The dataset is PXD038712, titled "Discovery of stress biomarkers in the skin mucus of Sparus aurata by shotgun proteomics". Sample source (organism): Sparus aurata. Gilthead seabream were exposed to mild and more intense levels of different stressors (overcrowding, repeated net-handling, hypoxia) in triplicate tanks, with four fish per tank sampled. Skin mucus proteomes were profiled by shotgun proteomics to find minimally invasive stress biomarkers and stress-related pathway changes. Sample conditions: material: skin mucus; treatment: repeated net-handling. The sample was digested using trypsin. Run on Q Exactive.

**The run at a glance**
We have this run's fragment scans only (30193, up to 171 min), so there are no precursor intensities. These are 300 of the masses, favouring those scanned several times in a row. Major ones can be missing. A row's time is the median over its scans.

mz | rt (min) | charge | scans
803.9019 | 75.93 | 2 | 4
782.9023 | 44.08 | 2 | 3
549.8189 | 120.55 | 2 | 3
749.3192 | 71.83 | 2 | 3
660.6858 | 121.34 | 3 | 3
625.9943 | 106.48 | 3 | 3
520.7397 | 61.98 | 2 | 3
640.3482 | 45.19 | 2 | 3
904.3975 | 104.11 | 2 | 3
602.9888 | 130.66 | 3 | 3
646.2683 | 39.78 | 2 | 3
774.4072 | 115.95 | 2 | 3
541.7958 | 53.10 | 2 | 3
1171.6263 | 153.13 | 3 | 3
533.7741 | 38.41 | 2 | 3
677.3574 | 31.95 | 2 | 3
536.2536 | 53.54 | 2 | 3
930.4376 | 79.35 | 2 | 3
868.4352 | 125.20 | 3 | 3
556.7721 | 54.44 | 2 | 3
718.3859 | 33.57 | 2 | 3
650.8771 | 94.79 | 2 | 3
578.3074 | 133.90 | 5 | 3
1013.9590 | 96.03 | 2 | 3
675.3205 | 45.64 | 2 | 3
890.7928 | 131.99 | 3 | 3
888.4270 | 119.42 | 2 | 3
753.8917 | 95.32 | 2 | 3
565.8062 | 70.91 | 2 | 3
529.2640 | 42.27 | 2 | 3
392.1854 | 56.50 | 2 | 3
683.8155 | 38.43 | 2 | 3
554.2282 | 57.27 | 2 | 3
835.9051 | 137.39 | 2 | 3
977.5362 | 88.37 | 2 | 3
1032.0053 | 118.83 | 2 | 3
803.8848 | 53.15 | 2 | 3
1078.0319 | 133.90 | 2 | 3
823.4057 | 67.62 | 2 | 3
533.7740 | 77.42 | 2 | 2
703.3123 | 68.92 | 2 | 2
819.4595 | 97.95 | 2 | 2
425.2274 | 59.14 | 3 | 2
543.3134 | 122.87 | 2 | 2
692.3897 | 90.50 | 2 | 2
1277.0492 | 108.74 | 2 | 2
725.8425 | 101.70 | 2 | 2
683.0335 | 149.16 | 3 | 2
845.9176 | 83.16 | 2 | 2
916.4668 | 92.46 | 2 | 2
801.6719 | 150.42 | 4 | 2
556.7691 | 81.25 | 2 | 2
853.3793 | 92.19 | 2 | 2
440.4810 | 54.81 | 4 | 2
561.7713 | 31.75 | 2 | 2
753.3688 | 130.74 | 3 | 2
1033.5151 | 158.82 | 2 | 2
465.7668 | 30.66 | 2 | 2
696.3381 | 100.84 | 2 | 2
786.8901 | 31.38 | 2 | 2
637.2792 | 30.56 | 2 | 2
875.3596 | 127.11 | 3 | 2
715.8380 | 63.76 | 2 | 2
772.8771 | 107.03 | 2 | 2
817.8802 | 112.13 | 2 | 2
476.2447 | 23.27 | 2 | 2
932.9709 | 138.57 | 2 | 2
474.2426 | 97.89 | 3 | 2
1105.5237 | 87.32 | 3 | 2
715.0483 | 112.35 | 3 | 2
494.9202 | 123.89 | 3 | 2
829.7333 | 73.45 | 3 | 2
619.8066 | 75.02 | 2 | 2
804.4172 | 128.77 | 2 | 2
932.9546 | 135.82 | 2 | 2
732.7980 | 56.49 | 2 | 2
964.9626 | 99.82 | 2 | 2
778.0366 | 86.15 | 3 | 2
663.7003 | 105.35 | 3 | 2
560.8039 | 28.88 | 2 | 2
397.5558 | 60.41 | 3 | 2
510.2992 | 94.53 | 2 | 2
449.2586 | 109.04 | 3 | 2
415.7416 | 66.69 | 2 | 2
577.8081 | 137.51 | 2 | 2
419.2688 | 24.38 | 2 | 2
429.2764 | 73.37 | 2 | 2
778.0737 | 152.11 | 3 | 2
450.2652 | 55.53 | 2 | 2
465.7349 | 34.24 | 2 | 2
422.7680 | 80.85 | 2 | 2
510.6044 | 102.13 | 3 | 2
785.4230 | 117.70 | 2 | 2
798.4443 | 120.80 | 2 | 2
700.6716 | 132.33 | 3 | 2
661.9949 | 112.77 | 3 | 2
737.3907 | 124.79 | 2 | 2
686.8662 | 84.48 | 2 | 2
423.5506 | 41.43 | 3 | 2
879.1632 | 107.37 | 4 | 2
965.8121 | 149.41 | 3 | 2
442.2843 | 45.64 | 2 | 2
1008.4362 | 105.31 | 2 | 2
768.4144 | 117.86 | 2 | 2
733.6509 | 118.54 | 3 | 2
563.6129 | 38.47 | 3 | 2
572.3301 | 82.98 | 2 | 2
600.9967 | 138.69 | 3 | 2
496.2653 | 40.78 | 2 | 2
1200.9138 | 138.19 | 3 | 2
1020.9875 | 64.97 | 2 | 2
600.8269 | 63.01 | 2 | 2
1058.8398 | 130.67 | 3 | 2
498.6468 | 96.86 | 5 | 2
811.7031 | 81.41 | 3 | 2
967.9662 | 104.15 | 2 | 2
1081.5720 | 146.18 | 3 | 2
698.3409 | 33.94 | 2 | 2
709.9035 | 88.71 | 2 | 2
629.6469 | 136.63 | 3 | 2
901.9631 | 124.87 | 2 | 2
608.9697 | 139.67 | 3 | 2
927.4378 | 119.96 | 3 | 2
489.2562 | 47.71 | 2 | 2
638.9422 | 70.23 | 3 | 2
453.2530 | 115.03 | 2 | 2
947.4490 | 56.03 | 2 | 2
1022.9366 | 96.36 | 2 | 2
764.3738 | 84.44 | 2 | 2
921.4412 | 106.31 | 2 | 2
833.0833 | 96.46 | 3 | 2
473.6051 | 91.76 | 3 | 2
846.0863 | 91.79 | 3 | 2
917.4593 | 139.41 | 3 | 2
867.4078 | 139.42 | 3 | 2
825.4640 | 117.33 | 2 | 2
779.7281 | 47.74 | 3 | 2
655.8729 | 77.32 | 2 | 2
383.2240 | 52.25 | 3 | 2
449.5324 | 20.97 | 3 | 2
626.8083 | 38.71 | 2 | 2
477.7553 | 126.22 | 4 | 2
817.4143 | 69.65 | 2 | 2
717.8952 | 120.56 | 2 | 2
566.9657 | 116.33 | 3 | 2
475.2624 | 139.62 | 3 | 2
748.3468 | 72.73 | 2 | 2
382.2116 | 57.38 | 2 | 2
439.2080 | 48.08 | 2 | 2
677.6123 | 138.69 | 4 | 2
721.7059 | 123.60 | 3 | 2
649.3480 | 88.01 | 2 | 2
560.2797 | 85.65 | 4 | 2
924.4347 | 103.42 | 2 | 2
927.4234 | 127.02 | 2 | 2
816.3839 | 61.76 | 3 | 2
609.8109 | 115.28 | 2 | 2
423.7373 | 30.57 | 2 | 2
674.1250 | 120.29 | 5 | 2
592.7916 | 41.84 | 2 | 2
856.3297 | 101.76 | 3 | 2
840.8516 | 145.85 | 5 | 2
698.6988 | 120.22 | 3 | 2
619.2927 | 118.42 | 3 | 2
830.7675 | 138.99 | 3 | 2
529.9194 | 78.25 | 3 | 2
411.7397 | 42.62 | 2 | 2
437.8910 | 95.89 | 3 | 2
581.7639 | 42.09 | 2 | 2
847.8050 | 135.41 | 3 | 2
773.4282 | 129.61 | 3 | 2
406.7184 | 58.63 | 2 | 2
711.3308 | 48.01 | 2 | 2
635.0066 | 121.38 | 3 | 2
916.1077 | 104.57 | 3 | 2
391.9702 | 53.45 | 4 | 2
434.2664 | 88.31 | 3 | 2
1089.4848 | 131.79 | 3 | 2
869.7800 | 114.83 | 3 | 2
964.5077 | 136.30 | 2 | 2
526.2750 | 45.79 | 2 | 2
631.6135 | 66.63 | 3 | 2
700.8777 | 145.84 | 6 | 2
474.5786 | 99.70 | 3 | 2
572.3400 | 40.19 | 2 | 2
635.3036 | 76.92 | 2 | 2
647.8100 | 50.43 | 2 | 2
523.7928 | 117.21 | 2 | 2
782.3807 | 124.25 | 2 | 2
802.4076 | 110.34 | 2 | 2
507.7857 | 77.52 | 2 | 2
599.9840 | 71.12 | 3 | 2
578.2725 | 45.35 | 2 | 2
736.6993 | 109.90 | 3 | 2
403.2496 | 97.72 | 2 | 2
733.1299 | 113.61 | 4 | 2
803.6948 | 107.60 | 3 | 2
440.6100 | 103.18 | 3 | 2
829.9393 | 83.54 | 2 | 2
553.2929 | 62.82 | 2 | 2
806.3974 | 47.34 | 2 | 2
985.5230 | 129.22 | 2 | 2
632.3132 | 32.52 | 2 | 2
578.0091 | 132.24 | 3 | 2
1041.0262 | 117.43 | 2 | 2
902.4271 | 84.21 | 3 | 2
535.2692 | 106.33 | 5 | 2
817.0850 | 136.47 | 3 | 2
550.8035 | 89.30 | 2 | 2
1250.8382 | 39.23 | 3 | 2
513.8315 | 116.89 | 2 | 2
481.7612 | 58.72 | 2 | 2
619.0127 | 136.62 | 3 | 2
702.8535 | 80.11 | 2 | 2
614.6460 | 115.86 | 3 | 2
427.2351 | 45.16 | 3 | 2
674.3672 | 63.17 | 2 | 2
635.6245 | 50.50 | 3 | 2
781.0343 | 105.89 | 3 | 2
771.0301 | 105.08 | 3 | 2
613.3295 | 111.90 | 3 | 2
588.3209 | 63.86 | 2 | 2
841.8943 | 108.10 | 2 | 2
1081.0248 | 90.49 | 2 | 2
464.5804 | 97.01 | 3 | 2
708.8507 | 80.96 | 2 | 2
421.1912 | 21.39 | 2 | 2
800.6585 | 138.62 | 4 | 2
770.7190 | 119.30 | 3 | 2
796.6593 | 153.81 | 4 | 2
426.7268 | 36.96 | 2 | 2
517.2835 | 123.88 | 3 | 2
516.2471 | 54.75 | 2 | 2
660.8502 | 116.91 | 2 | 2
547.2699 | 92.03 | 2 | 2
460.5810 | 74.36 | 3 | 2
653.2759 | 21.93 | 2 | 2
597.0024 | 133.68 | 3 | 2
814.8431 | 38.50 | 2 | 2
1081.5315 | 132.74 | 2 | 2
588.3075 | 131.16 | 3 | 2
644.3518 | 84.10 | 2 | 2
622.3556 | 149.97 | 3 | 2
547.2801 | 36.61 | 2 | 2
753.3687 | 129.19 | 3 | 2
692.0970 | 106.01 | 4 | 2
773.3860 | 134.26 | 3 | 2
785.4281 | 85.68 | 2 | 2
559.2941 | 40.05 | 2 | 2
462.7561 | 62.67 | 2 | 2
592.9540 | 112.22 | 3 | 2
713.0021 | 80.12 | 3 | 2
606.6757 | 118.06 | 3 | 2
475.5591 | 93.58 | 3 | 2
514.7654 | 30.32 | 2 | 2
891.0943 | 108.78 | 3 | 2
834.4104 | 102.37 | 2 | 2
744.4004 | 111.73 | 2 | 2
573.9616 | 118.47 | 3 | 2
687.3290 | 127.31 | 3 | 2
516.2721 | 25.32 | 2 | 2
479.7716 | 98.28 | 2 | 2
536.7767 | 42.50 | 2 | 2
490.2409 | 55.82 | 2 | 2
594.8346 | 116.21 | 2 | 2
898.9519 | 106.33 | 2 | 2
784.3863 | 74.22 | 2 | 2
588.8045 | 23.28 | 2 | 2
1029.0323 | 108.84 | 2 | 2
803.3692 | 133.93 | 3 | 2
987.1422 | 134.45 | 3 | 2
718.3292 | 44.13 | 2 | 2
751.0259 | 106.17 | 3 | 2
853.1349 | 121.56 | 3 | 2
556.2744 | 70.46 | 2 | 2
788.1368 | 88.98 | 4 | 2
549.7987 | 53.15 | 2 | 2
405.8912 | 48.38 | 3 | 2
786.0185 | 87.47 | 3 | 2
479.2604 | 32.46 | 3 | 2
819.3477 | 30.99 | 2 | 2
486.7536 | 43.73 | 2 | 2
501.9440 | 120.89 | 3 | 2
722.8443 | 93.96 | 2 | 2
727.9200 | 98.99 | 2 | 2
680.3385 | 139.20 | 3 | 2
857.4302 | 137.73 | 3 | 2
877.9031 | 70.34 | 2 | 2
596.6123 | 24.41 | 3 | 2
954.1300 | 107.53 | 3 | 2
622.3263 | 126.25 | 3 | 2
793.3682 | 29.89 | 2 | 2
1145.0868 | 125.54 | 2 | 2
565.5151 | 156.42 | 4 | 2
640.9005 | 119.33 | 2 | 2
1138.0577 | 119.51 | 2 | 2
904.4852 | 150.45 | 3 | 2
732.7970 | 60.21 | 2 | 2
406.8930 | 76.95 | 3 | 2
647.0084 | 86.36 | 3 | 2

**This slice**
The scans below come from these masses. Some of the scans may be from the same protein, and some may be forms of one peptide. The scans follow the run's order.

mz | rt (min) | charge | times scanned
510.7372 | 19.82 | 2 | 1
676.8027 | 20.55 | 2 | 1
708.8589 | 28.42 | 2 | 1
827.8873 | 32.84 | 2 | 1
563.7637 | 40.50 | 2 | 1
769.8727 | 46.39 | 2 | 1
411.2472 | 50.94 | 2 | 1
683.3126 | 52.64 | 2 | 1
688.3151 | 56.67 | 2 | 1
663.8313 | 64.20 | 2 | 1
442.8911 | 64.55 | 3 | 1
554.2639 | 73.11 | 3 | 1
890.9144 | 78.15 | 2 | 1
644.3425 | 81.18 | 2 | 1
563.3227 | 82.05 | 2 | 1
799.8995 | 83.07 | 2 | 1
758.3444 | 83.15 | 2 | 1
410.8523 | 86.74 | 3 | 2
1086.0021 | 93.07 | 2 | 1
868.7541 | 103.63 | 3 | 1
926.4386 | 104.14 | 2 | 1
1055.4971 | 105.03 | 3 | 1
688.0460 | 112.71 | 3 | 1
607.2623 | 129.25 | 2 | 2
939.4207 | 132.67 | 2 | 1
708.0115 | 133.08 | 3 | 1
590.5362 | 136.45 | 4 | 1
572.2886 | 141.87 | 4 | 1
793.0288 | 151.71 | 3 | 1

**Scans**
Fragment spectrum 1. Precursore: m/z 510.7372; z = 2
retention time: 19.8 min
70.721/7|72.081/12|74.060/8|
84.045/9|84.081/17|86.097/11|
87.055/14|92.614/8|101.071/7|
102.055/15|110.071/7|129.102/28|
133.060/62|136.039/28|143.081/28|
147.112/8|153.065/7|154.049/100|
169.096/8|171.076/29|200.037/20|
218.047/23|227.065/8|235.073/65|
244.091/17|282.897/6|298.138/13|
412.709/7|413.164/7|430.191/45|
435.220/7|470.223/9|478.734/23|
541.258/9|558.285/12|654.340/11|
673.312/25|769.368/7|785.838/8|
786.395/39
Potential peptides:
#1 SM[+15.9949]LDKPAEN: confident, 99%
Protein: Platelet-activating factor acetylhydrolase IB subunit alpha1 (PAFAH1B3, A0A671WH66)
Fragment assignments:
133.060	y1
430.191	y4
558.285	y5
673.312	y6
786.395	y7
235.073	b2
244.091	y2-H2O
413.164	y4-NH3
541.258	y5-NH3
769.368	y7-NH3
171.076	b2-CH4SO
478.734	parent-CH4SO++
298.138	internal-PAE
84.045	immonium E-H2O
84.081	immonium K-NH3
86.097	immonium L/I
87.055	immonium N
102.055	immonium E

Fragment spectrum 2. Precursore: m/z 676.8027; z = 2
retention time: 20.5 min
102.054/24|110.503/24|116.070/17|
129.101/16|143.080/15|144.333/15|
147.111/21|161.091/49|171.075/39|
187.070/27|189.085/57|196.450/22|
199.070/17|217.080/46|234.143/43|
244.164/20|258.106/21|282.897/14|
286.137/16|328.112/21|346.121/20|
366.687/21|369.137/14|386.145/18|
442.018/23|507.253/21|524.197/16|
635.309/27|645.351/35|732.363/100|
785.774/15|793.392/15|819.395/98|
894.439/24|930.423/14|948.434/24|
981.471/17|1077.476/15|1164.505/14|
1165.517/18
Potential peptides:
#1 TSSEESPQC[+57.0215]ISK: confident, 99%
Protein: Extracellular matrix protein 1b (LOC115567919, A0A671X3S3)
Fragment assignments:
147.111	y1
234.143	y2
507.253	y4
635.309	y5
732.363	y6
366.687	y6++
819.395	y7
948.434	y8
1077.476	y9
1164.505	y10
189.085	b2
129.101	y1-H2O
930.423	y8-H2O
171.075	b2-H2O
258.106	b3-H2O
161.091	a2
199.070	internal-SE-H2O
217.080	internal-SE
328.112	internal-SEE-H2O
346.121	internal-SEE
386.145	internal-PQC[+57.0215]
102.054	immonium E
1165.517	y10 isotope

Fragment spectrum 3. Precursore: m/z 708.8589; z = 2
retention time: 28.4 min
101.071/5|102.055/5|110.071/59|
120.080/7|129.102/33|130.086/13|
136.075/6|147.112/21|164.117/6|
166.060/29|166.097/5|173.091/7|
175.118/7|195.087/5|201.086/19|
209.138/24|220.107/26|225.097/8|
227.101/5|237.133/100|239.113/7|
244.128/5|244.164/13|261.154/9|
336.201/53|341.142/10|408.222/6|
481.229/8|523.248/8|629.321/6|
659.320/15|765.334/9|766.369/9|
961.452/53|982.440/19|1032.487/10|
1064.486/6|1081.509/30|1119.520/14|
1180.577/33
Potential peptides:
#1 VHVVTDKDDFNK: confident, 99%
Protein: Thioredoxin (txnb, A0A671UH17)
Fragment assignments:
147.112	y1
261.154	y2
408.222	y3
523.248	y4
766.369	y6
982.440	y8
1081.509	y9
1180.577	y10
659.320	y11++
237.133	b2
336.201	b3
129.102	y1-H2O
130.086	y1-NH3
244.128	y2-NH3
1064.486	y9-NH3
209.138	a2
110.071	immonium H
120.080	immonium F
Probably mixed in: AEVSAPVSESSEAR (2+, m/z 709.84): y1 175.118, b2 201.086, y7 765.334, y9 961.452, y10 1032.487, y11 1119.520

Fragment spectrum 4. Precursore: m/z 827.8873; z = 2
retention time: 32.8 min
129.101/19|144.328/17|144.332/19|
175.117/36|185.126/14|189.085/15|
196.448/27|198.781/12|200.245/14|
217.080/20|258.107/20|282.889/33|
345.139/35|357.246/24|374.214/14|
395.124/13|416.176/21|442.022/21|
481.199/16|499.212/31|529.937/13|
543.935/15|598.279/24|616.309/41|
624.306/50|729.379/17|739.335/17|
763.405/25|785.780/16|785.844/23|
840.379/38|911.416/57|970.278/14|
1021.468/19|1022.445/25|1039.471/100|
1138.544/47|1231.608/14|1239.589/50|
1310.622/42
Potential peptides:
#1 SEQATVQATDSYAQR: confident, 99%
Protein: Activated leukocyte cell adhesion molecule a (alcama, A0A671TPB8)
Fragment assignments:
175.117	y1
374.214	y3
624.306	y5
739.335	y6
840.379	y7
911.416	y8
1039.471	y9
1138.544	y10
1239.589	y11
1310.622	y12
217.080	b2
345.139	b3
416.176	b4
1021.468	y9-H2O
1022.445	y9-NH3
499.212	b5-H2O
598.279	b6-H2O
189.085	a2
258.107	internal-EQ

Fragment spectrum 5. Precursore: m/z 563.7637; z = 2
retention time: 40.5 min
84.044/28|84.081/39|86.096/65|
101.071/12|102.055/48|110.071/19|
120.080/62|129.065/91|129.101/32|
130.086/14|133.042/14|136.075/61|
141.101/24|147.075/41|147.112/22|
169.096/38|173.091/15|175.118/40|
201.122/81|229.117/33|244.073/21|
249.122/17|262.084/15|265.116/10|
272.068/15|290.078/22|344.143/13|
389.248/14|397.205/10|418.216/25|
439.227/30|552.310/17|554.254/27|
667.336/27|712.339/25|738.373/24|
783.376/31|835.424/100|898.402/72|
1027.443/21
Potential peptides:
#1 VEDAC[+57.0215]YTLR: confident, 99%
Protein: Translin-associated protein X (TSNAX, A0A671VLK0)
Fragment assignments:
175.118	y1
389.248	y3
552.310	y4
712.339	y5
783.376	y6
898.402	y7
1027.443	y8
229.117	b2
344.143	b3
201.122	a2
84.044	immonium E-H2O
86.096	immonium L/I
102.055	immonium E
133.042	immonium C(cam)
136.075	immonium Y

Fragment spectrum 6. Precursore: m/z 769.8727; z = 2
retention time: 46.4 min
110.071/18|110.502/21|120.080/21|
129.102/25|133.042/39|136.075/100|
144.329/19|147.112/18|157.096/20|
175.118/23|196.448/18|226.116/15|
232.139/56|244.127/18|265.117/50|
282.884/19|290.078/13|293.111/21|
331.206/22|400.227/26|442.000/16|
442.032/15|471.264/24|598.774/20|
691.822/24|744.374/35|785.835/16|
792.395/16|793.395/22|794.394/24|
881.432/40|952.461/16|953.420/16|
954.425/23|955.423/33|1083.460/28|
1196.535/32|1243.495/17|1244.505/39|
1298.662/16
Potential peptides:
#1 GVSVDEAHC[+57.0215]LAGAPR: confident, 99%
Protein: Cytosolic 5'-nucleotidase 1B-like (LOC115586106, A0A671YJJ7)
Fragment assignments:
175.118	y1
400.227	y4
471.264	y5
744.374	y7
881.432	y8
691.822	y13++
157.096	b2
244.127	b3
1196.535	b12
598.774	b12++
226.116	b3-H2O
129.102	a2
110.071	immonium H
133.042	immonium C(cam)

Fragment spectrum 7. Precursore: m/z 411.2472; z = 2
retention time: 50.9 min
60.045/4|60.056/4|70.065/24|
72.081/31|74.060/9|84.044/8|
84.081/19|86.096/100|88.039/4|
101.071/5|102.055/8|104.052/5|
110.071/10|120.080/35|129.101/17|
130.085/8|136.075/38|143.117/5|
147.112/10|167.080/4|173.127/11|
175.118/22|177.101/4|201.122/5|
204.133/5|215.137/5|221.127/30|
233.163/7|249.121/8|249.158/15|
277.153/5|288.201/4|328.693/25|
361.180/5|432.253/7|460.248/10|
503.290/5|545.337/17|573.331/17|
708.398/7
Potential peptides:
#1 IYLSVAR: fairly confident, 95%
Protein: Mini-chromosome maintenance complex-binding protein (MCMBP, A0A671XTQ0)
Fragment assignments:
175.118	y1
432.253	y4
545.337	y5
708.398	y6
277.153	b2
249.158	a2
173.127	internal-LS-CO
201.122	internal-LS
60.045	immonium S
72.081	immonium V
86.096	immonium L/I
136.075	immonium Y

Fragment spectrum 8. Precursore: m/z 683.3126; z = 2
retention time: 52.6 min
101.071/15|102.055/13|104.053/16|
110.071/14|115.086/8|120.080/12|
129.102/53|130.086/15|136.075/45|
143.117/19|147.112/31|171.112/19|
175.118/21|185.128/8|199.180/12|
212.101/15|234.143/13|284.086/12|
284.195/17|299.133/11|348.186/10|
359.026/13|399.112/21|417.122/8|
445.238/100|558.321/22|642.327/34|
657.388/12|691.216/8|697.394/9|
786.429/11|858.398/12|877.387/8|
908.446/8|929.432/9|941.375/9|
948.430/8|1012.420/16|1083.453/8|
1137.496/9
Potential peptides:
#1 EGDDYEVIPNSK: confident, 99%
Protein: Structural maintenance of chromosomes protein (SMC4, A0A671UXY6)
Fragment assignments:
147.112	y1
234.143	y2
348.186	y3
445.238	y4
558.321	y5
657.388	y6
786.429	y7
417.122	b4
129.102	y1-H2O
130.086	y1-NH3
284.086	b3-H2O
399.112	b4-H2O
691.216	b6-H2O
102.055	a1
212.101	internal-PN
299.133	internal-PNS
136.075	immonium Y

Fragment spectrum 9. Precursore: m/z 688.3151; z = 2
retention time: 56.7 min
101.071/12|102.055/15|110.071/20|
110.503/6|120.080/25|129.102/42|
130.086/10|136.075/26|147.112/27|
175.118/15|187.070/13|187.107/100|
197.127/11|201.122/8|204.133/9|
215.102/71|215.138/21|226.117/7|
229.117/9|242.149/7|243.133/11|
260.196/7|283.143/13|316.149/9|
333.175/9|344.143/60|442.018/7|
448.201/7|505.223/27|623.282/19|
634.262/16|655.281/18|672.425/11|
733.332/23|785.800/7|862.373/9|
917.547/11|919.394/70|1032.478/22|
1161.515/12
Potential peptides:
#1 DVEIGEVEGDEGK: confident, 99%
Protein: Protein LLP homolog (llph, A0A671VXZ6)
Fragment assignments:
147.112	y1
204.133	y2
333.175	y3
448.201	y4
505.223	y5
634.262	y6
733.332	y7
862.373	y8
919.394	y9
1032.478	y10
1161.515	y11
215.102	b2
344.143	b3
129.102	y1-H2O
130.086	y1-NH3
187.107	a2
316.149	a3
187.070	internal-GE
201.122	internal-VE-CO
215.138	internal-EI-CO
229.117	internal-VE
243.133	internal-EI
102.055	immonium E

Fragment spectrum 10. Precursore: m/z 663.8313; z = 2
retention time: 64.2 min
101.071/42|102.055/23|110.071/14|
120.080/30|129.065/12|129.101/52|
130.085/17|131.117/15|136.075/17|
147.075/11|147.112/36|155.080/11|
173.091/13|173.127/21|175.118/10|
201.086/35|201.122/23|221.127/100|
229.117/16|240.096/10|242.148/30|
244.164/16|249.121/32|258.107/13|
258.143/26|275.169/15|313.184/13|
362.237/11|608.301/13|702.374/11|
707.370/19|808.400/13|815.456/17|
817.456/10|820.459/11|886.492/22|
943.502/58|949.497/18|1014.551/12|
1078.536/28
Potential peptides:
#1 TFEEIVMDSKK: confident, 99%
Protein: Protein disulfide-isomerase A4 (PDIA4, A0A671WKI0)
Fragment assignments:
147.112	y1
362.237	y3
608.301	y5
707.370	y6
820.459	y7
949.497	y8
1078.536	y9
249.121	b2
129.101	y1-H2O
130.085	y1-NH3
221.127	a2
102.055	immonium E
120.080	immonium F
Probably mixed in: EAIQAIQAEVQK (2+, m/z 664.37): b2 201.086, y2 275.169, y6 702.374, y7 815.456, y8 886.492, y9 1014.551

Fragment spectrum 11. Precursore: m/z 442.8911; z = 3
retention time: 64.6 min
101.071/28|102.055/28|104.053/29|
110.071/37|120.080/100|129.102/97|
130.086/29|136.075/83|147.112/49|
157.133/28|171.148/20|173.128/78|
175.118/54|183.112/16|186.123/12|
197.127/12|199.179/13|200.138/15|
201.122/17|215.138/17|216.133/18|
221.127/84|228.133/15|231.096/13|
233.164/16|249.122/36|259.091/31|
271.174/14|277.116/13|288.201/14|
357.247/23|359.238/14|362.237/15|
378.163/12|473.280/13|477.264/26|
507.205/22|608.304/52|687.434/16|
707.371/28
The same neutral mass as scan 10, at another charge and at about the same time. Recurring here: scan 10's b2, y1, y3, y5 and y6.
Potential peptides:
#1 TFEEIVMDSKK: confident, 99%
Protein: Protein disulfide-isomerase A4 (PDIA4, A0A671WKI0)
Fragment assignments:
147.112	y1
362.237	y3
477.264	y4
608.304	y5
707.371	y6
249.122	b2
378.163	b3
507.205	b4
129.102	y1-H2O
130.086	y1-NH3
221.127	a2
102.055	immonium E
104.053	immonium M
120.080	immonium F

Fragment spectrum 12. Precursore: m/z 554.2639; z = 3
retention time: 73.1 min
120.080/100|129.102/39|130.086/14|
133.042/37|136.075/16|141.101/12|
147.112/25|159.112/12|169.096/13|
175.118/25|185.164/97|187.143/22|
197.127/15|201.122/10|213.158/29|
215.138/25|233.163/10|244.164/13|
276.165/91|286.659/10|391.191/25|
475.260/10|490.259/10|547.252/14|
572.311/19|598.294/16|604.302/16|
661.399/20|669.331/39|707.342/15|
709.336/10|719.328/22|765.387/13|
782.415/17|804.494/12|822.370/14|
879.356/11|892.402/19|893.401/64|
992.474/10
Potential peptides:
#1 FAIHEALC[+57.0215]DNVDTR: confident, 99%
Protein: Cysteine--tRNA ligase, cytoplasmic (CARS1, A0A671X7Q2)
Fragment assignments:
175.118	y1
276.165	y2
391.191	y3
490.259	y4
604.302	y5
719.328	y6
879.356	y7
598.294	b5
669.331	b6
782.415	b7
120.080	immonium F
133.042	immonium C(cam)

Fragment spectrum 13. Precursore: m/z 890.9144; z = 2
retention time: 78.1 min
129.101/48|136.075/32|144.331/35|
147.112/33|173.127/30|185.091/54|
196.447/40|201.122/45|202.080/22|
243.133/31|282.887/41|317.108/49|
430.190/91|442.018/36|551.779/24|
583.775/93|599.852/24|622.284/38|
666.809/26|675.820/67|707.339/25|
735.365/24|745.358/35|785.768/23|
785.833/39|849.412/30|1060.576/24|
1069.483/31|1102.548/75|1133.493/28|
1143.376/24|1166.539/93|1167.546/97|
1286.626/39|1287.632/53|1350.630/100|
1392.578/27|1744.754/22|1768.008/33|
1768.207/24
Potential peptides: unidentified

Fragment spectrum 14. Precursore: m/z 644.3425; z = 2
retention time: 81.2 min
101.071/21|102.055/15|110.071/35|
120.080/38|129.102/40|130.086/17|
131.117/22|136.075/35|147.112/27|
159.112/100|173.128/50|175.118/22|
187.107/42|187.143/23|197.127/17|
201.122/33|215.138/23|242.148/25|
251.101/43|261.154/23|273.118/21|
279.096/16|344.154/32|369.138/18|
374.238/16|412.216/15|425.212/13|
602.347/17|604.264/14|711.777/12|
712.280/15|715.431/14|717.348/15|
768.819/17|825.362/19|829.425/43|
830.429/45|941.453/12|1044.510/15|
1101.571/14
Potential peptides:
#1 SVEEQIDILNK: confident, 99%
Protein: E3 ubiquitin protein ligase (RNF20, A0A671WVH7)
Fragment assignments:
147.112	y1
261.154	y2
374.238	y3
602.347	y5
715.431	y6
1101.571	y9
187.107	b2
129.102	y1-H2O
130.086	y1-NH3
159.112	a2
101.071	immonium Q
102.055	immonium E

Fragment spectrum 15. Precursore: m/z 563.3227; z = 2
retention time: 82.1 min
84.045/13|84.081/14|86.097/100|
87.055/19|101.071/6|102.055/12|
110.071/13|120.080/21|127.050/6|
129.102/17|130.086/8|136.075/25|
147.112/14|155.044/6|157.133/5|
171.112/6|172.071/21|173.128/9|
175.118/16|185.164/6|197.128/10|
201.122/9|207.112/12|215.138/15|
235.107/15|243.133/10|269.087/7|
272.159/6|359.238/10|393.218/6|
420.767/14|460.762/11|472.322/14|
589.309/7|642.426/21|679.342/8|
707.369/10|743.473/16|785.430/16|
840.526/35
Potential peptides:
#1 GNNPTGLLALR: confident, 99%
Protein: Adducin 3 (gamma) a (ADD3, A0A671W637)
Fragment assignments:
175.118	y1
359.238	y3
472.322	y4
642.426	y6
743.473	y7
840.526	y8
420.767	y8++
172.071	b2
155.044	b2-NH3
269.087	b3-NH3
171.112	internal-GL
272.159	internal-TGL
86.097	immonium L/I
87.055	immonium N

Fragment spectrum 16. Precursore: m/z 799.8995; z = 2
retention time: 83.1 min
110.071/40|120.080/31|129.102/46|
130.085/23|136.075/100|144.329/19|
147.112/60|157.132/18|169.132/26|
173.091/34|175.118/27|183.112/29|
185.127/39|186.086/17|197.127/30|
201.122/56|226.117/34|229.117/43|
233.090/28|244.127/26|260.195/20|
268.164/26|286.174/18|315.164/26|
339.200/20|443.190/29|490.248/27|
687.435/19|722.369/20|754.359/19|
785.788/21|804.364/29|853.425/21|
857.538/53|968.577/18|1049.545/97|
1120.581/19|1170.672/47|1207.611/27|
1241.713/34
Potential peptides:
#1 EVYSAPVVTYEDVK: confident, 99%
Protein: Alpha-1,3-mannosyl-glycoprotein 2-beta-N-acetylglucosaminyltransferase (MGAT1, A0A671VN33)
Fragment assignments:
147.112	y1
490.248	y4
754.359	y6
853.425	y7
1049.545	y9
1120.581	y10
1207.611	y11
229.117	b2
129.102	y1-H2O
130.085	y1-NH3
201.122	a2
268.164	internal-APV
136.075	immonium Y

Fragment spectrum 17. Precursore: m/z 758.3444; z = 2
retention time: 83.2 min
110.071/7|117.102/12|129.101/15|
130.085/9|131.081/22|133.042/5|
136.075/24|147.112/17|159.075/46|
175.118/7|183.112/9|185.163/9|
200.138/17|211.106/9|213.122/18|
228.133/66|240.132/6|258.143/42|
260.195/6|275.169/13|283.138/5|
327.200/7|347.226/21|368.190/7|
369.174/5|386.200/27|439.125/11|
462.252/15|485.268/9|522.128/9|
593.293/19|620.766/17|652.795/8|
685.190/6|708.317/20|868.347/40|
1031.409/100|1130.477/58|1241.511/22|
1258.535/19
Potential peptides:
#1 SAVQVYC[+57.0215]DMDSLK: confident, 99%
Protein: a variant or close relative of Microfibril-associated glycoprotein 4-like (LOC115578174, A0A671WQ34)
Fragment assignments:
147.112	y1
260.195	y2
347.226	y3
462.252	y4
593.293	y5
708.317	y6
868.347	y7
1031.409	y8
1130.477	y9
1258.535	y10
159.075	b2
258.143	b3
386.200	b4
485.268	b5
129.101	y1-H2O
130.085	y1-NH3
1241.511	y10-NH3
620.766	y10-H2O++
240.132	b3-H2O
368.190	b4-H2O
369.174	b4-NH3
131.081	a2
200.138	internal-VQ-CO
228.133	internal-VQ
327.200	internal-VQV
439.125	internal-YC[+57.0215]D
522.128	internal-C[+57.0215]DMD
133.042	immonium C(cam)
136.075	immonium Y

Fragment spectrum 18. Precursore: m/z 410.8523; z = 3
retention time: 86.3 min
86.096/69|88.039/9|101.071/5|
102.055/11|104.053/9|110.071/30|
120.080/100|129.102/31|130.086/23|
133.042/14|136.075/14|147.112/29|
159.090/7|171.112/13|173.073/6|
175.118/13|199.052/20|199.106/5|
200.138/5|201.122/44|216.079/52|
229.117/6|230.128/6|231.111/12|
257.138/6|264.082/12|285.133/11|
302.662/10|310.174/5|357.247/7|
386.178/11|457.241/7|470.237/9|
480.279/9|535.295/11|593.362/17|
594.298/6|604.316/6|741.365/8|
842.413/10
Potential peptides:
#1 C[+57.0215]MPTFHFYK: confident, 99%
Protein: Thioredoxin (txnb, A0A671UH17)
Fragment assignments:
147.112	y1
310.174	y2
457.241	y3
594.298	y4
741.365	y5
842.413	y6
470.237	y7++
129.102	y1-H2O
130.086	y1-NH3
133.042	a1
264.082	a2
171.112	internal-PT-CO
199.106	internal-PT
257.138	internal-FH-CO
285.133	internal-FH
386.178	internal-TFH
104.053	immonium M
110.071	immonium H
120.080	immonium F
136.075	immonium Y

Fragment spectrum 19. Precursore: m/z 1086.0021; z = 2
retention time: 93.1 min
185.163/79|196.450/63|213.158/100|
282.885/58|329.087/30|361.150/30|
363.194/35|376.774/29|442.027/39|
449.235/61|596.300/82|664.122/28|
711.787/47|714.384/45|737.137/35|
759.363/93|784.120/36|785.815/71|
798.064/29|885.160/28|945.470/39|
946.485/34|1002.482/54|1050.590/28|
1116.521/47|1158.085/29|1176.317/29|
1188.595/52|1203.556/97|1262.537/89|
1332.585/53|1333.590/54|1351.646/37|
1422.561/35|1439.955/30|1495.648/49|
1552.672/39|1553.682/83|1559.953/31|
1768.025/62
Potential peptides:
#1 IVAN[+0.9840]GYGYESNGSVYFNTSK: fairly confident, 85%
Protein: Cysteine--tRNA ligase, cytoplasmic (CARS1, A0A671X7Q2)
Fragment assignments:
449.235	y4
596.300	y5
759.363	y6
945.470	y8
1002.482	y9
1116.521	y10
1203.556	y11
1332.585	y12
1495.648	y13
1552.672	y14
213.158	b2
185.163	a2
1333.590	y12 isotope

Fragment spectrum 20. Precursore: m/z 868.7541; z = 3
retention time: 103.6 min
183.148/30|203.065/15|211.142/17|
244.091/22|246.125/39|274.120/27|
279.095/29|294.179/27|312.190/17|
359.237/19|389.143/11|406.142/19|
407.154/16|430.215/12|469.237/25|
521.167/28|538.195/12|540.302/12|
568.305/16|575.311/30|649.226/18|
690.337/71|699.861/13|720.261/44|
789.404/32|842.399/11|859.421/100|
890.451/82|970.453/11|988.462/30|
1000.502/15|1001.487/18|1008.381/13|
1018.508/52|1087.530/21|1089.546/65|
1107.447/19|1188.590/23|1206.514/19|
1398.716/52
Potential peptides:
#1 SDSDFSPASNVVPITVEPTQNSANK: fairly confident, 90%
Protein: small monomeric GTPase (rab11al, A0A671W8A2)
Fragment assignments:
859.421	y8
430.215	y8++
988.462	y9
1087.530	y10
1188.590	y11
1398.716	y13
699.861	y13++
203.065	b2
1008.381	b10
1107.447	b11
1206.514	b12
842.399	y8-NH3
970.453	y9-H2O
890.451	y17-H2O++
1018.508	y20-NH3++
183.148	internal-PI-CO
211.142	internal-PI
294.179	internal-PIT-H2O
312.190	internal-PIT
469.237	internal-PASNV
540.302	internal-PITVE
568.305	internal-PASNVV

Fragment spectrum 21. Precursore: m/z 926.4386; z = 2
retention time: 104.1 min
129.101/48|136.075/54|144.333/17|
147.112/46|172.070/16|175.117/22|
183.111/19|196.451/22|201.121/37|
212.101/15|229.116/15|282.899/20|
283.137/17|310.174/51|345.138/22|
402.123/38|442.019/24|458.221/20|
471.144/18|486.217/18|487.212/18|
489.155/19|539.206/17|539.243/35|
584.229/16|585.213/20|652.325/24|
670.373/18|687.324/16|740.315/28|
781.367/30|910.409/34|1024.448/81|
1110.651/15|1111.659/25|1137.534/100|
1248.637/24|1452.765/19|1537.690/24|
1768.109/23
Potential peptides:
#1 ISNGDDILNEEINDYK: confident, 99%
Protein: E3 ubiquitin protein ligase (RNF20, A0A671WVH7)
Fragment assignments:
147.112	y1
310.174	y2
539.243	y4
652.325	y5
781.367	y6
910.409	y7
1024.448	y8
1137.534	y9
1537.690	y13
201.121	b2
487.212	b5
129.101	y1-H2O
183.111	b2-H2O
584.229	b6-H2O
585.213	b6-NH3
172.070	internal-NG
229.116	internal-DI
402.123	internal-NGDD
486.217	internal-LNEE
136.075	immonium Y

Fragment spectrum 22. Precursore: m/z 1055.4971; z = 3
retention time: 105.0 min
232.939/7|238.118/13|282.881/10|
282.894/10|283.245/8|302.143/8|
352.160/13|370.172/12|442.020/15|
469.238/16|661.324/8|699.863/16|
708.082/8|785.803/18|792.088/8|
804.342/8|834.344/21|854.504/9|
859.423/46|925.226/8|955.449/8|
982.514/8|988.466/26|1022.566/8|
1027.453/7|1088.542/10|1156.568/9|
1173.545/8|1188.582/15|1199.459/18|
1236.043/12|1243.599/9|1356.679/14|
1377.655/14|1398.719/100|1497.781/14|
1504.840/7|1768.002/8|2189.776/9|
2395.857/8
Against scan 20, the neutral mass is about 560.23 Da heavier. The peaks in common include that scan's y8, y9, y11, y13 and y13++.
Potential peptides:
#1 Q[+0.9840]MSGRSDSDFSPASNVVPITVEPTQNSANK: tentative, 55%
Protein: small monomeric GTPase (rab11al, A0A671W8A2), if the peptide is right
Fragment assignments:
661.324	y6
859.423	y8
988.466	y9
1188.582	y11
1398.719	y13
699.863	y13++
1497.781	y14
1199.459	b11
834.344	b16++
370.172	internal-PASN
469.238	internal-PASNV

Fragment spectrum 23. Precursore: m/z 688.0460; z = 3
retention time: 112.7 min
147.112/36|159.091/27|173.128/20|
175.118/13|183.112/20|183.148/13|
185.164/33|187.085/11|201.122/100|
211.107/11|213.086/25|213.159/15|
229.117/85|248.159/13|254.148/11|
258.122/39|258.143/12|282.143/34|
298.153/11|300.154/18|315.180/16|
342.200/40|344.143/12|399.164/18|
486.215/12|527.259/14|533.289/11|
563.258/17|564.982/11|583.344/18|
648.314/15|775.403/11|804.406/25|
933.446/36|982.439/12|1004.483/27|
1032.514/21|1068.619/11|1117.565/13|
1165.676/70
Potential peptides:
#1 EVAAPDWKPPPEATLVLTK: fairly confident, 90%
Protein: Protein disulfide-isomerase A4 (PDIA4, A0A671WKI0)
Fragment assignments:
147.112	y1
248.159	y2
1068.619	y10
1165.676	y11
583.344	y11++
229.117	b2
300.154	b3
211.107	b2-H2O
282.143	b3-H2O
201.122	a2
185.164	internal-LV-CO
213.086	internal-PD
213.159	internal-LV
315.180	internal-WK
399.164	internal-PDW
527.259	internal-PDWK
159.091	immonium W

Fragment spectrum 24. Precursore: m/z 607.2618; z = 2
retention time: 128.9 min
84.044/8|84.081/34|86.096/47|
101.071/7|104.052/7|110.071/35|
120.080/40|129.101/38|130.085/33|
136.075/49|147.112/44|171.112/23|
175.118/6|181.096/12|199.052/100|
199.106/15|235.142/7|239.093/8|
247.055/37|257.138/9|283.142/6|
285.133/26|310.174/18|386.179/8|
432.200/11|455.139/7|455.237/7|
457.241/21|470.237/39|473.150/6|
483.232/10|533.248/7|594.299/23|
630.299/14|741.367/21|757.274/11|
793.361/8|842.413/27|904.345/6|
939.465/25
Against scan 18, the neutral mass is about 17.03 Da lighter. The peaks in common include that scan's y1, y2, y3, y4, y5, y6 and y7++.
Potential peptides:
#1 C[+39.9949]MPTFHFYK: leaning, 75%
Protein: Thioredoxin (txnb, A0A671UH17), if the peptide is right
Fragment assignments:
147.112	y1
310.174	y2
457.241	y3
594.299	y4
741.367	y5
842.413	y6
939.465	y7
470.237	y7++
473.150	b4
757.274	b6
904.345	b7
129.101	y1-H2O
130.085	y1-NH3
455.139	b4-H2O
247.055	a2
171.112	internal-PT-CO
181.096	internal-PT-H2O
199.106	internal-PT
257.138	internal-FH-CO
285.133	internal-FH
386.179	internal-TFH
432.200	internal-FHF
483.232	internal-PTFH
533.248	internal-TFHF
630.299	internal-PTFHF
793.361	internal-PTFHFY
84.081	immonium K-NH3
104.052	immonium M
110.071	immonium H
120.080	immonium F
136.075	immonium Y

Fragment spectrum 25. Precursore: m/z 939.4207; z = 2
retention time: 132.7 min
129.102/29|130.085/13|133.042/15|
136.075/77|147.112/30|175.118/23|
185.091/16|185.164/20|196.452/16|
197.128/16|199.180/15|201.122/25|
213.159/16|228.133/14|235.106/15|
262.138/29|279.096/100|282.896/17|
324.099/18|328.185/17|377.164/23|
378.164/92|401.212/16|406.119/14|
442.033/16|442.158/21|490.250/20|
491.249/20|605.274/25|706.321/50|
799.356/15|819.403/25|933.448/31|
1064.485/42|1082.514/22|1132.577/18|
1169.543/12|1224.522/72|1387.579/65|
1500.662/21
Potential peptides:
#1 YDVLYC[+57.0215]MNITDIDDK: confident, 99%
Protein: Cysteine--tRNA ligase, cytoplasmic (CARS1, A0A671X7Q2)
Fragment assignments:
147.112	y1
262.138	y2
377.164	y3
490.250	y4
605.274	y5
706.321	y6
819.403	y7
933.448	y8
1064.485	y9
1224.522	y10
1387.579	y11
1500.662	y12
279.096	b2
378.164	b3
491.249	b4
129.102	y1-H2O
130.085	y1-NH3
185.164	internal-VL-CO
213.159	internal-VL
228.133	internal-NI
324.099	internal-YC[+57.0215]
328.185	internal-DVL
406.119	internal-C[+57.0215]MN
133.042	immonium C(cam)
136.075	immonium Y

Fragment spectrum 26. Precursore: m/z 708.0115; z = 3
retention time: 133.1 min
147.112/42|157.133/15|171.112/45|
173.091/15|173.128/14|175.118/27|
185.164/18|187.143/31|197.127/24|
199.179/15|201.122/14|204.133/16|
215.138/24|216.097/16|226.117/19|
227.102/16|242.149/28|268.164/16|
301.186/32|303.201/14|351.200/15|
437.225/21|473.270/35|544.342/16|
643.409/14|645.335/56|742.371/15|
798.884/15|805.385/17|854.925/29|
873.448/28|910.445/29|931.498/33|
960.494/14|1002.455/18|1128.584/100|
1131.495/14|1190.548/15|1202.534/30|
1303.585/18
Potential peptides:
#1 EGGGNNIYGSEIC[+57.0215]QVLQGVK: fairly confident, 90%
Protein: Glutathione synthetase (GSS, A0A671UDV2)
Fragment assignments:
147.112	y1
303.201	y3
544.342	y5
643.409	y6
931.498	y8
216.097	a3
Probably mixed in: ITAEEMYDIFGK (2+, m/z 708.84): y2 204.133, b2 215.138, y3 351.200, y6 742.371, y8 1002.455, y9 1131.495, y10 1202.534, y11 1303.585

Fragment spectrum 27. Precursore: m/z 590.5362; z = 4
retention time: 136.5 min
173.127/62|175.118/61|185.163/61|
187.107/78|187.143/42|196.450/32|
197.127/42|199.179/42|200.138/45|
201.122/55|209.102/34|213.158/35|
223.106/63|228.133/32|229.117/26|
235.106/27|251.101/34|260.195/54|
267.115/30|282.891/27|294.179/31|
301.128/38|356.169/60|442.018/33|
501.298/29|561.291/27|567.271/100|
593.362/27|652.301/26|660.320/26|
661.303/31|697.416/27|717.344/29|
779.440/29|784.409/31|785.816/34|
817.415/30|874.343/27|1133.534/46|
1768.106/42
Potential peptides:
#1 SVFAHYTSFSVGGEC[+57.0215]HGYLLK: fairly confident, 90%
Protein: a variant or close relative of Microfibril-associated glycoprotein 4-like (LOC115578174, A0A671WQ34)
Fragment assignments:
260.195	y2
187.143	y3++
593.362	y5
1133.534	y10
567.271	y10++
660.320	y12++
652.301	y17+++
187.107	b2
356.169	internal-FAH

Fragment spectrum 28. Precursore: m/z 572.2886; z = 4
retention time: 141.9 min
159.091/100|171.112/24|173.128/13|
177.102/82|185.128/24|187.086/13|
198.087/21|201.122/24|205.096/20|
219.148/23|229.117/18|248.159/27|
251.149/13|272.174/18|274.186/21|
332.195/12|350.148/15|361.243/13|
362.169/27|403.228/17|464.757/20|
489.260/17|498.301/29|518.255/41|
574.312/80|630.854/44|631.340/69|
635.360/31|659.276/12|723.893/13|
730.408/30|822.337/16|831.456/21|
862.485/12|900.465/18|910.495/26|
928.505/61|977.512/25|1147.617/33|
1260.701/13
Potential peptides:
#1 GFGSAAGEYWLGLDNIHHLTK: confident, 99%
Protein: Microfibril-associated glycoprotein 4-like (LOC115578174, A0A671WQ34)
Fragment assignments:
248.159	y2
361.243	y3
498.301	y4
635.360	y5
862.485	y7
977.512	y8
489.260	y8++
1147.617	y10
574.312	y10++
1260.701	y11
630.854	y11++
723.893	y12++
205.096	b2
187.086	b2-H2O
659.276	b8-H2O
822.337	b9-H2O
177.102	a2
171.112	internal-LG
201.122	internal-LD-CO
229.117	internal-LD
251.149	internal-IH
350.148	internal-YW
159.091	immonium W
Probably mixed in: AIFVDLEPTVIDEVR (3+, m/z 572.65): b2 185.128, y2 274.186, b3 332.195, y3 403.228, y4 518.255, y5 631.340, y6 730.408, y7 831.456, y8 928.505

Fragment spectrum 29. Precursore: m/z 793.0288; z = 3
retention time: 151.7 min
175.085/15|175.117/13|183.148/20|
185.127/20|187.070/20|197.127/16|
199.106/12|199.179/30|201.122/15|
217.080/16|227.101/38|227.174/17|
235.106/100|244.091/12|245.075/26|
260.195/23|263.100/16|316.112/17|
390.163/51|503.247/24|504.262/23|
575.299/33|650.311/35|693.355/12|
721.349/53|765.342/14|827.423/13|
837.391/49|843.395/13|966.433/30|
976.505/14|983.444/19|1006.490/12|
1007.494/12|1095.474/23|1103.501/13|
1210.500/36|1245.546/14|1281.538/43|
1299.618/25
Potential peptides:
#1 DFPEYIFAIADEEDFADELK: confident, 99%
Protein: Protein disulfide-isomerase A4 (PDIA4, A0A671WKI0)
Fragment assignments:
260.195	y2
504.262	y4
575.299	y5
837.391	y7
966.433	y8
1095.474	y9
1210.500	y10
1281.538	y11
263.100	b2
765.342	b6
983.444	b8
235.106	a2
185.127	internal-AI
187.070	internal-AD
199.106	internal-PE-CO
217.080	internal-DE-CO
227.101	internal-PE
245.075	internal-DE
316.112	internal-ADE
390.163	internal-PEY
503.247	internal-PEYI
650.311	internal-PEYIF
721.349	internal-PEYIFA

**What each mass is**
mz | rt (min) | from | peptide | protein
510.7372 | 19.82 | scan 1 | SM[+15.9949]LDKPAEN | PAFAH1B3
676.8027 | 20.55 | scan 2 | TSSEESPQC[+57.0215]ISK | Extracellular matrix protein 1b (A0A671X3S3)
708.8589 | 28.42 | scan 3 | VHVVTDKDDFNK | txnb
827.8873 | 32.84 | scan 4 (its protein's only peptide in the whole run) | SEQATVQATDSYAQR | alcama (rests on one peptide)
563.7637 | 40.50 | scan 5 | VEDAC[+57.0215]YTLR | TSNAX
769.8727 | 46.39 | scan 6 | GVSVDEAHC[+57.0215]LAGAPR | Cytosolic 5'-nucleotidase 1B-like (A0A671YJJ7)
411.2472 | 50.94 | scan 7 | IYLSVAR | MCMBP
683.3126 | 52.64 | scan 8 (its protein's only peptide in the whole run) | EGDDYEVIPNSK | SMC4 (rests on one peptide)
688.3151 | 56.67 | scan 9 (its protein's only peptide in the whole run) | DVEIGEVEGDEGK | llph (rests on one peptide)
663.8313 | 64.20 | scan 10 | TFEEIVMDSKK | PDIA4
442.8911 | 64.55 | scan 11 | TFEEIVMDSKK | PDIA4
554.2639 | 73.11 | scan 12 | FAIHEALC[+57.0215]DNVDTR | CARS1
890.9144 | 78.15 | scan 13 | no label | -
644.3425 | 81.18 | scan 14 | SVEEQIDILNK | RNF20
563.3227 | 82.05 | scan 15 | GNNPTGLLALR | ADD3
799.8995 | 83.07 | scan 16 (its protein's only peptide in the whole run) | EVYSAPVVTYEDVK | MGAT1 (rests on one peptide)
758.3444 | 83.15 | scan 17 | SAVQVYC[+57.0215]DMDSLK | a variant or close relative of Microfibril-associated glycoprotein 4-like (A0A671WQ34)
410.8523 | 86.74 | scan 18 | C[+57.0215]MPTFHFYK | txnb
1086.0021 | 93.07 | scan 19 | IVAN[+0.9840]GYGYESNGSVYFNTSK | CARS1
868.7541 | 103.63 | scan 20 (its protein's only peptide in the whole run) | SDSDFSPASNVVPITVEPTQNSANK | rab11al (rests on one peptide)
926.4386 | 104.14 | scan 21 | ISNGDDILNEEINDYK | RNF20
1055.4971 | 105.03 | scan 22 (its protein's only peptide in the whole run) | Q[+0.9840]MSGRSDSDFSPASNVVPITVEPTQNSANK (uncertain) | rab11al, if the peptide is right (rests on one peptide)
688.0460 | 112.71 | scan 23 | EVAAPDWKPPPEATLVLTK | PDIA4
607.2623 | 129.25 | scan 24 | C[+39.9949]MPTFHFYK (uncertain) | txnb, if the peptide is right
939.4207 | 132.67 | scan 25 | YDVLYC[+57.0215]MNITDIDDK | CARS1
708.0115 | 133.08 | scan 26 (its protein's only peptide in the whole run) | EGGGNNIYGSEIC[+57.0215]QVLQGVK | GSS (rests on one peptide)
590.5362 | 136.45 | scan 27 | SVFAHYTSFSVGGEC[+57.0215]HGYLLK | a variant or close relative of Microfibril-associated glycoprotein 4-like (A0A671WQ34)
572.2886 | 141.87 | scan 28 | GFGSAAGEYWLGLDNIHHLTK | Microfibril-associated glycoprotein 4-like (A0A671WQ34)
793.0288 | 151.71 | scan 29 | DFPEYIFAIADEEDFADELK | PDIA4

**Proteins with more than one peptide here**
- Scans 3 and 18: 2 peptides of Thioredoxin (txnb, A0A671UH17). These scans cover residues 3-14 and 76-84 of its 108 residues. Scan 24 may belong here too.
- Scans 10, 11, 23 and 29: 3 peptides of Protein disulfide-isomerase A4 (PDIA4, A0A671WKI0). These scans cover residues 161-179, 439-458 and 529-539 of its 640 residues.
- Scans 12, 19 and 25: 3 peptides of Cysteine--tRNA ligase, cytoplasmic (CARS1, A0A671X7Q2). These scans cover residues 174-188, 342-361 and 586-599 of its 832 residues.
- Scans 14 and 21: 2 peptides of E3 ubiquitin protein ligase (RNF20, A0A671WVH7). These scans cover residues 752-762 and 949-964 of its 1022 residues.
- Scans 17, 27 and 28: 3 peptides of Microfibril-associated glycoprotein 4-like (LOC115578174, A0A671WQ34) or of its close relatives.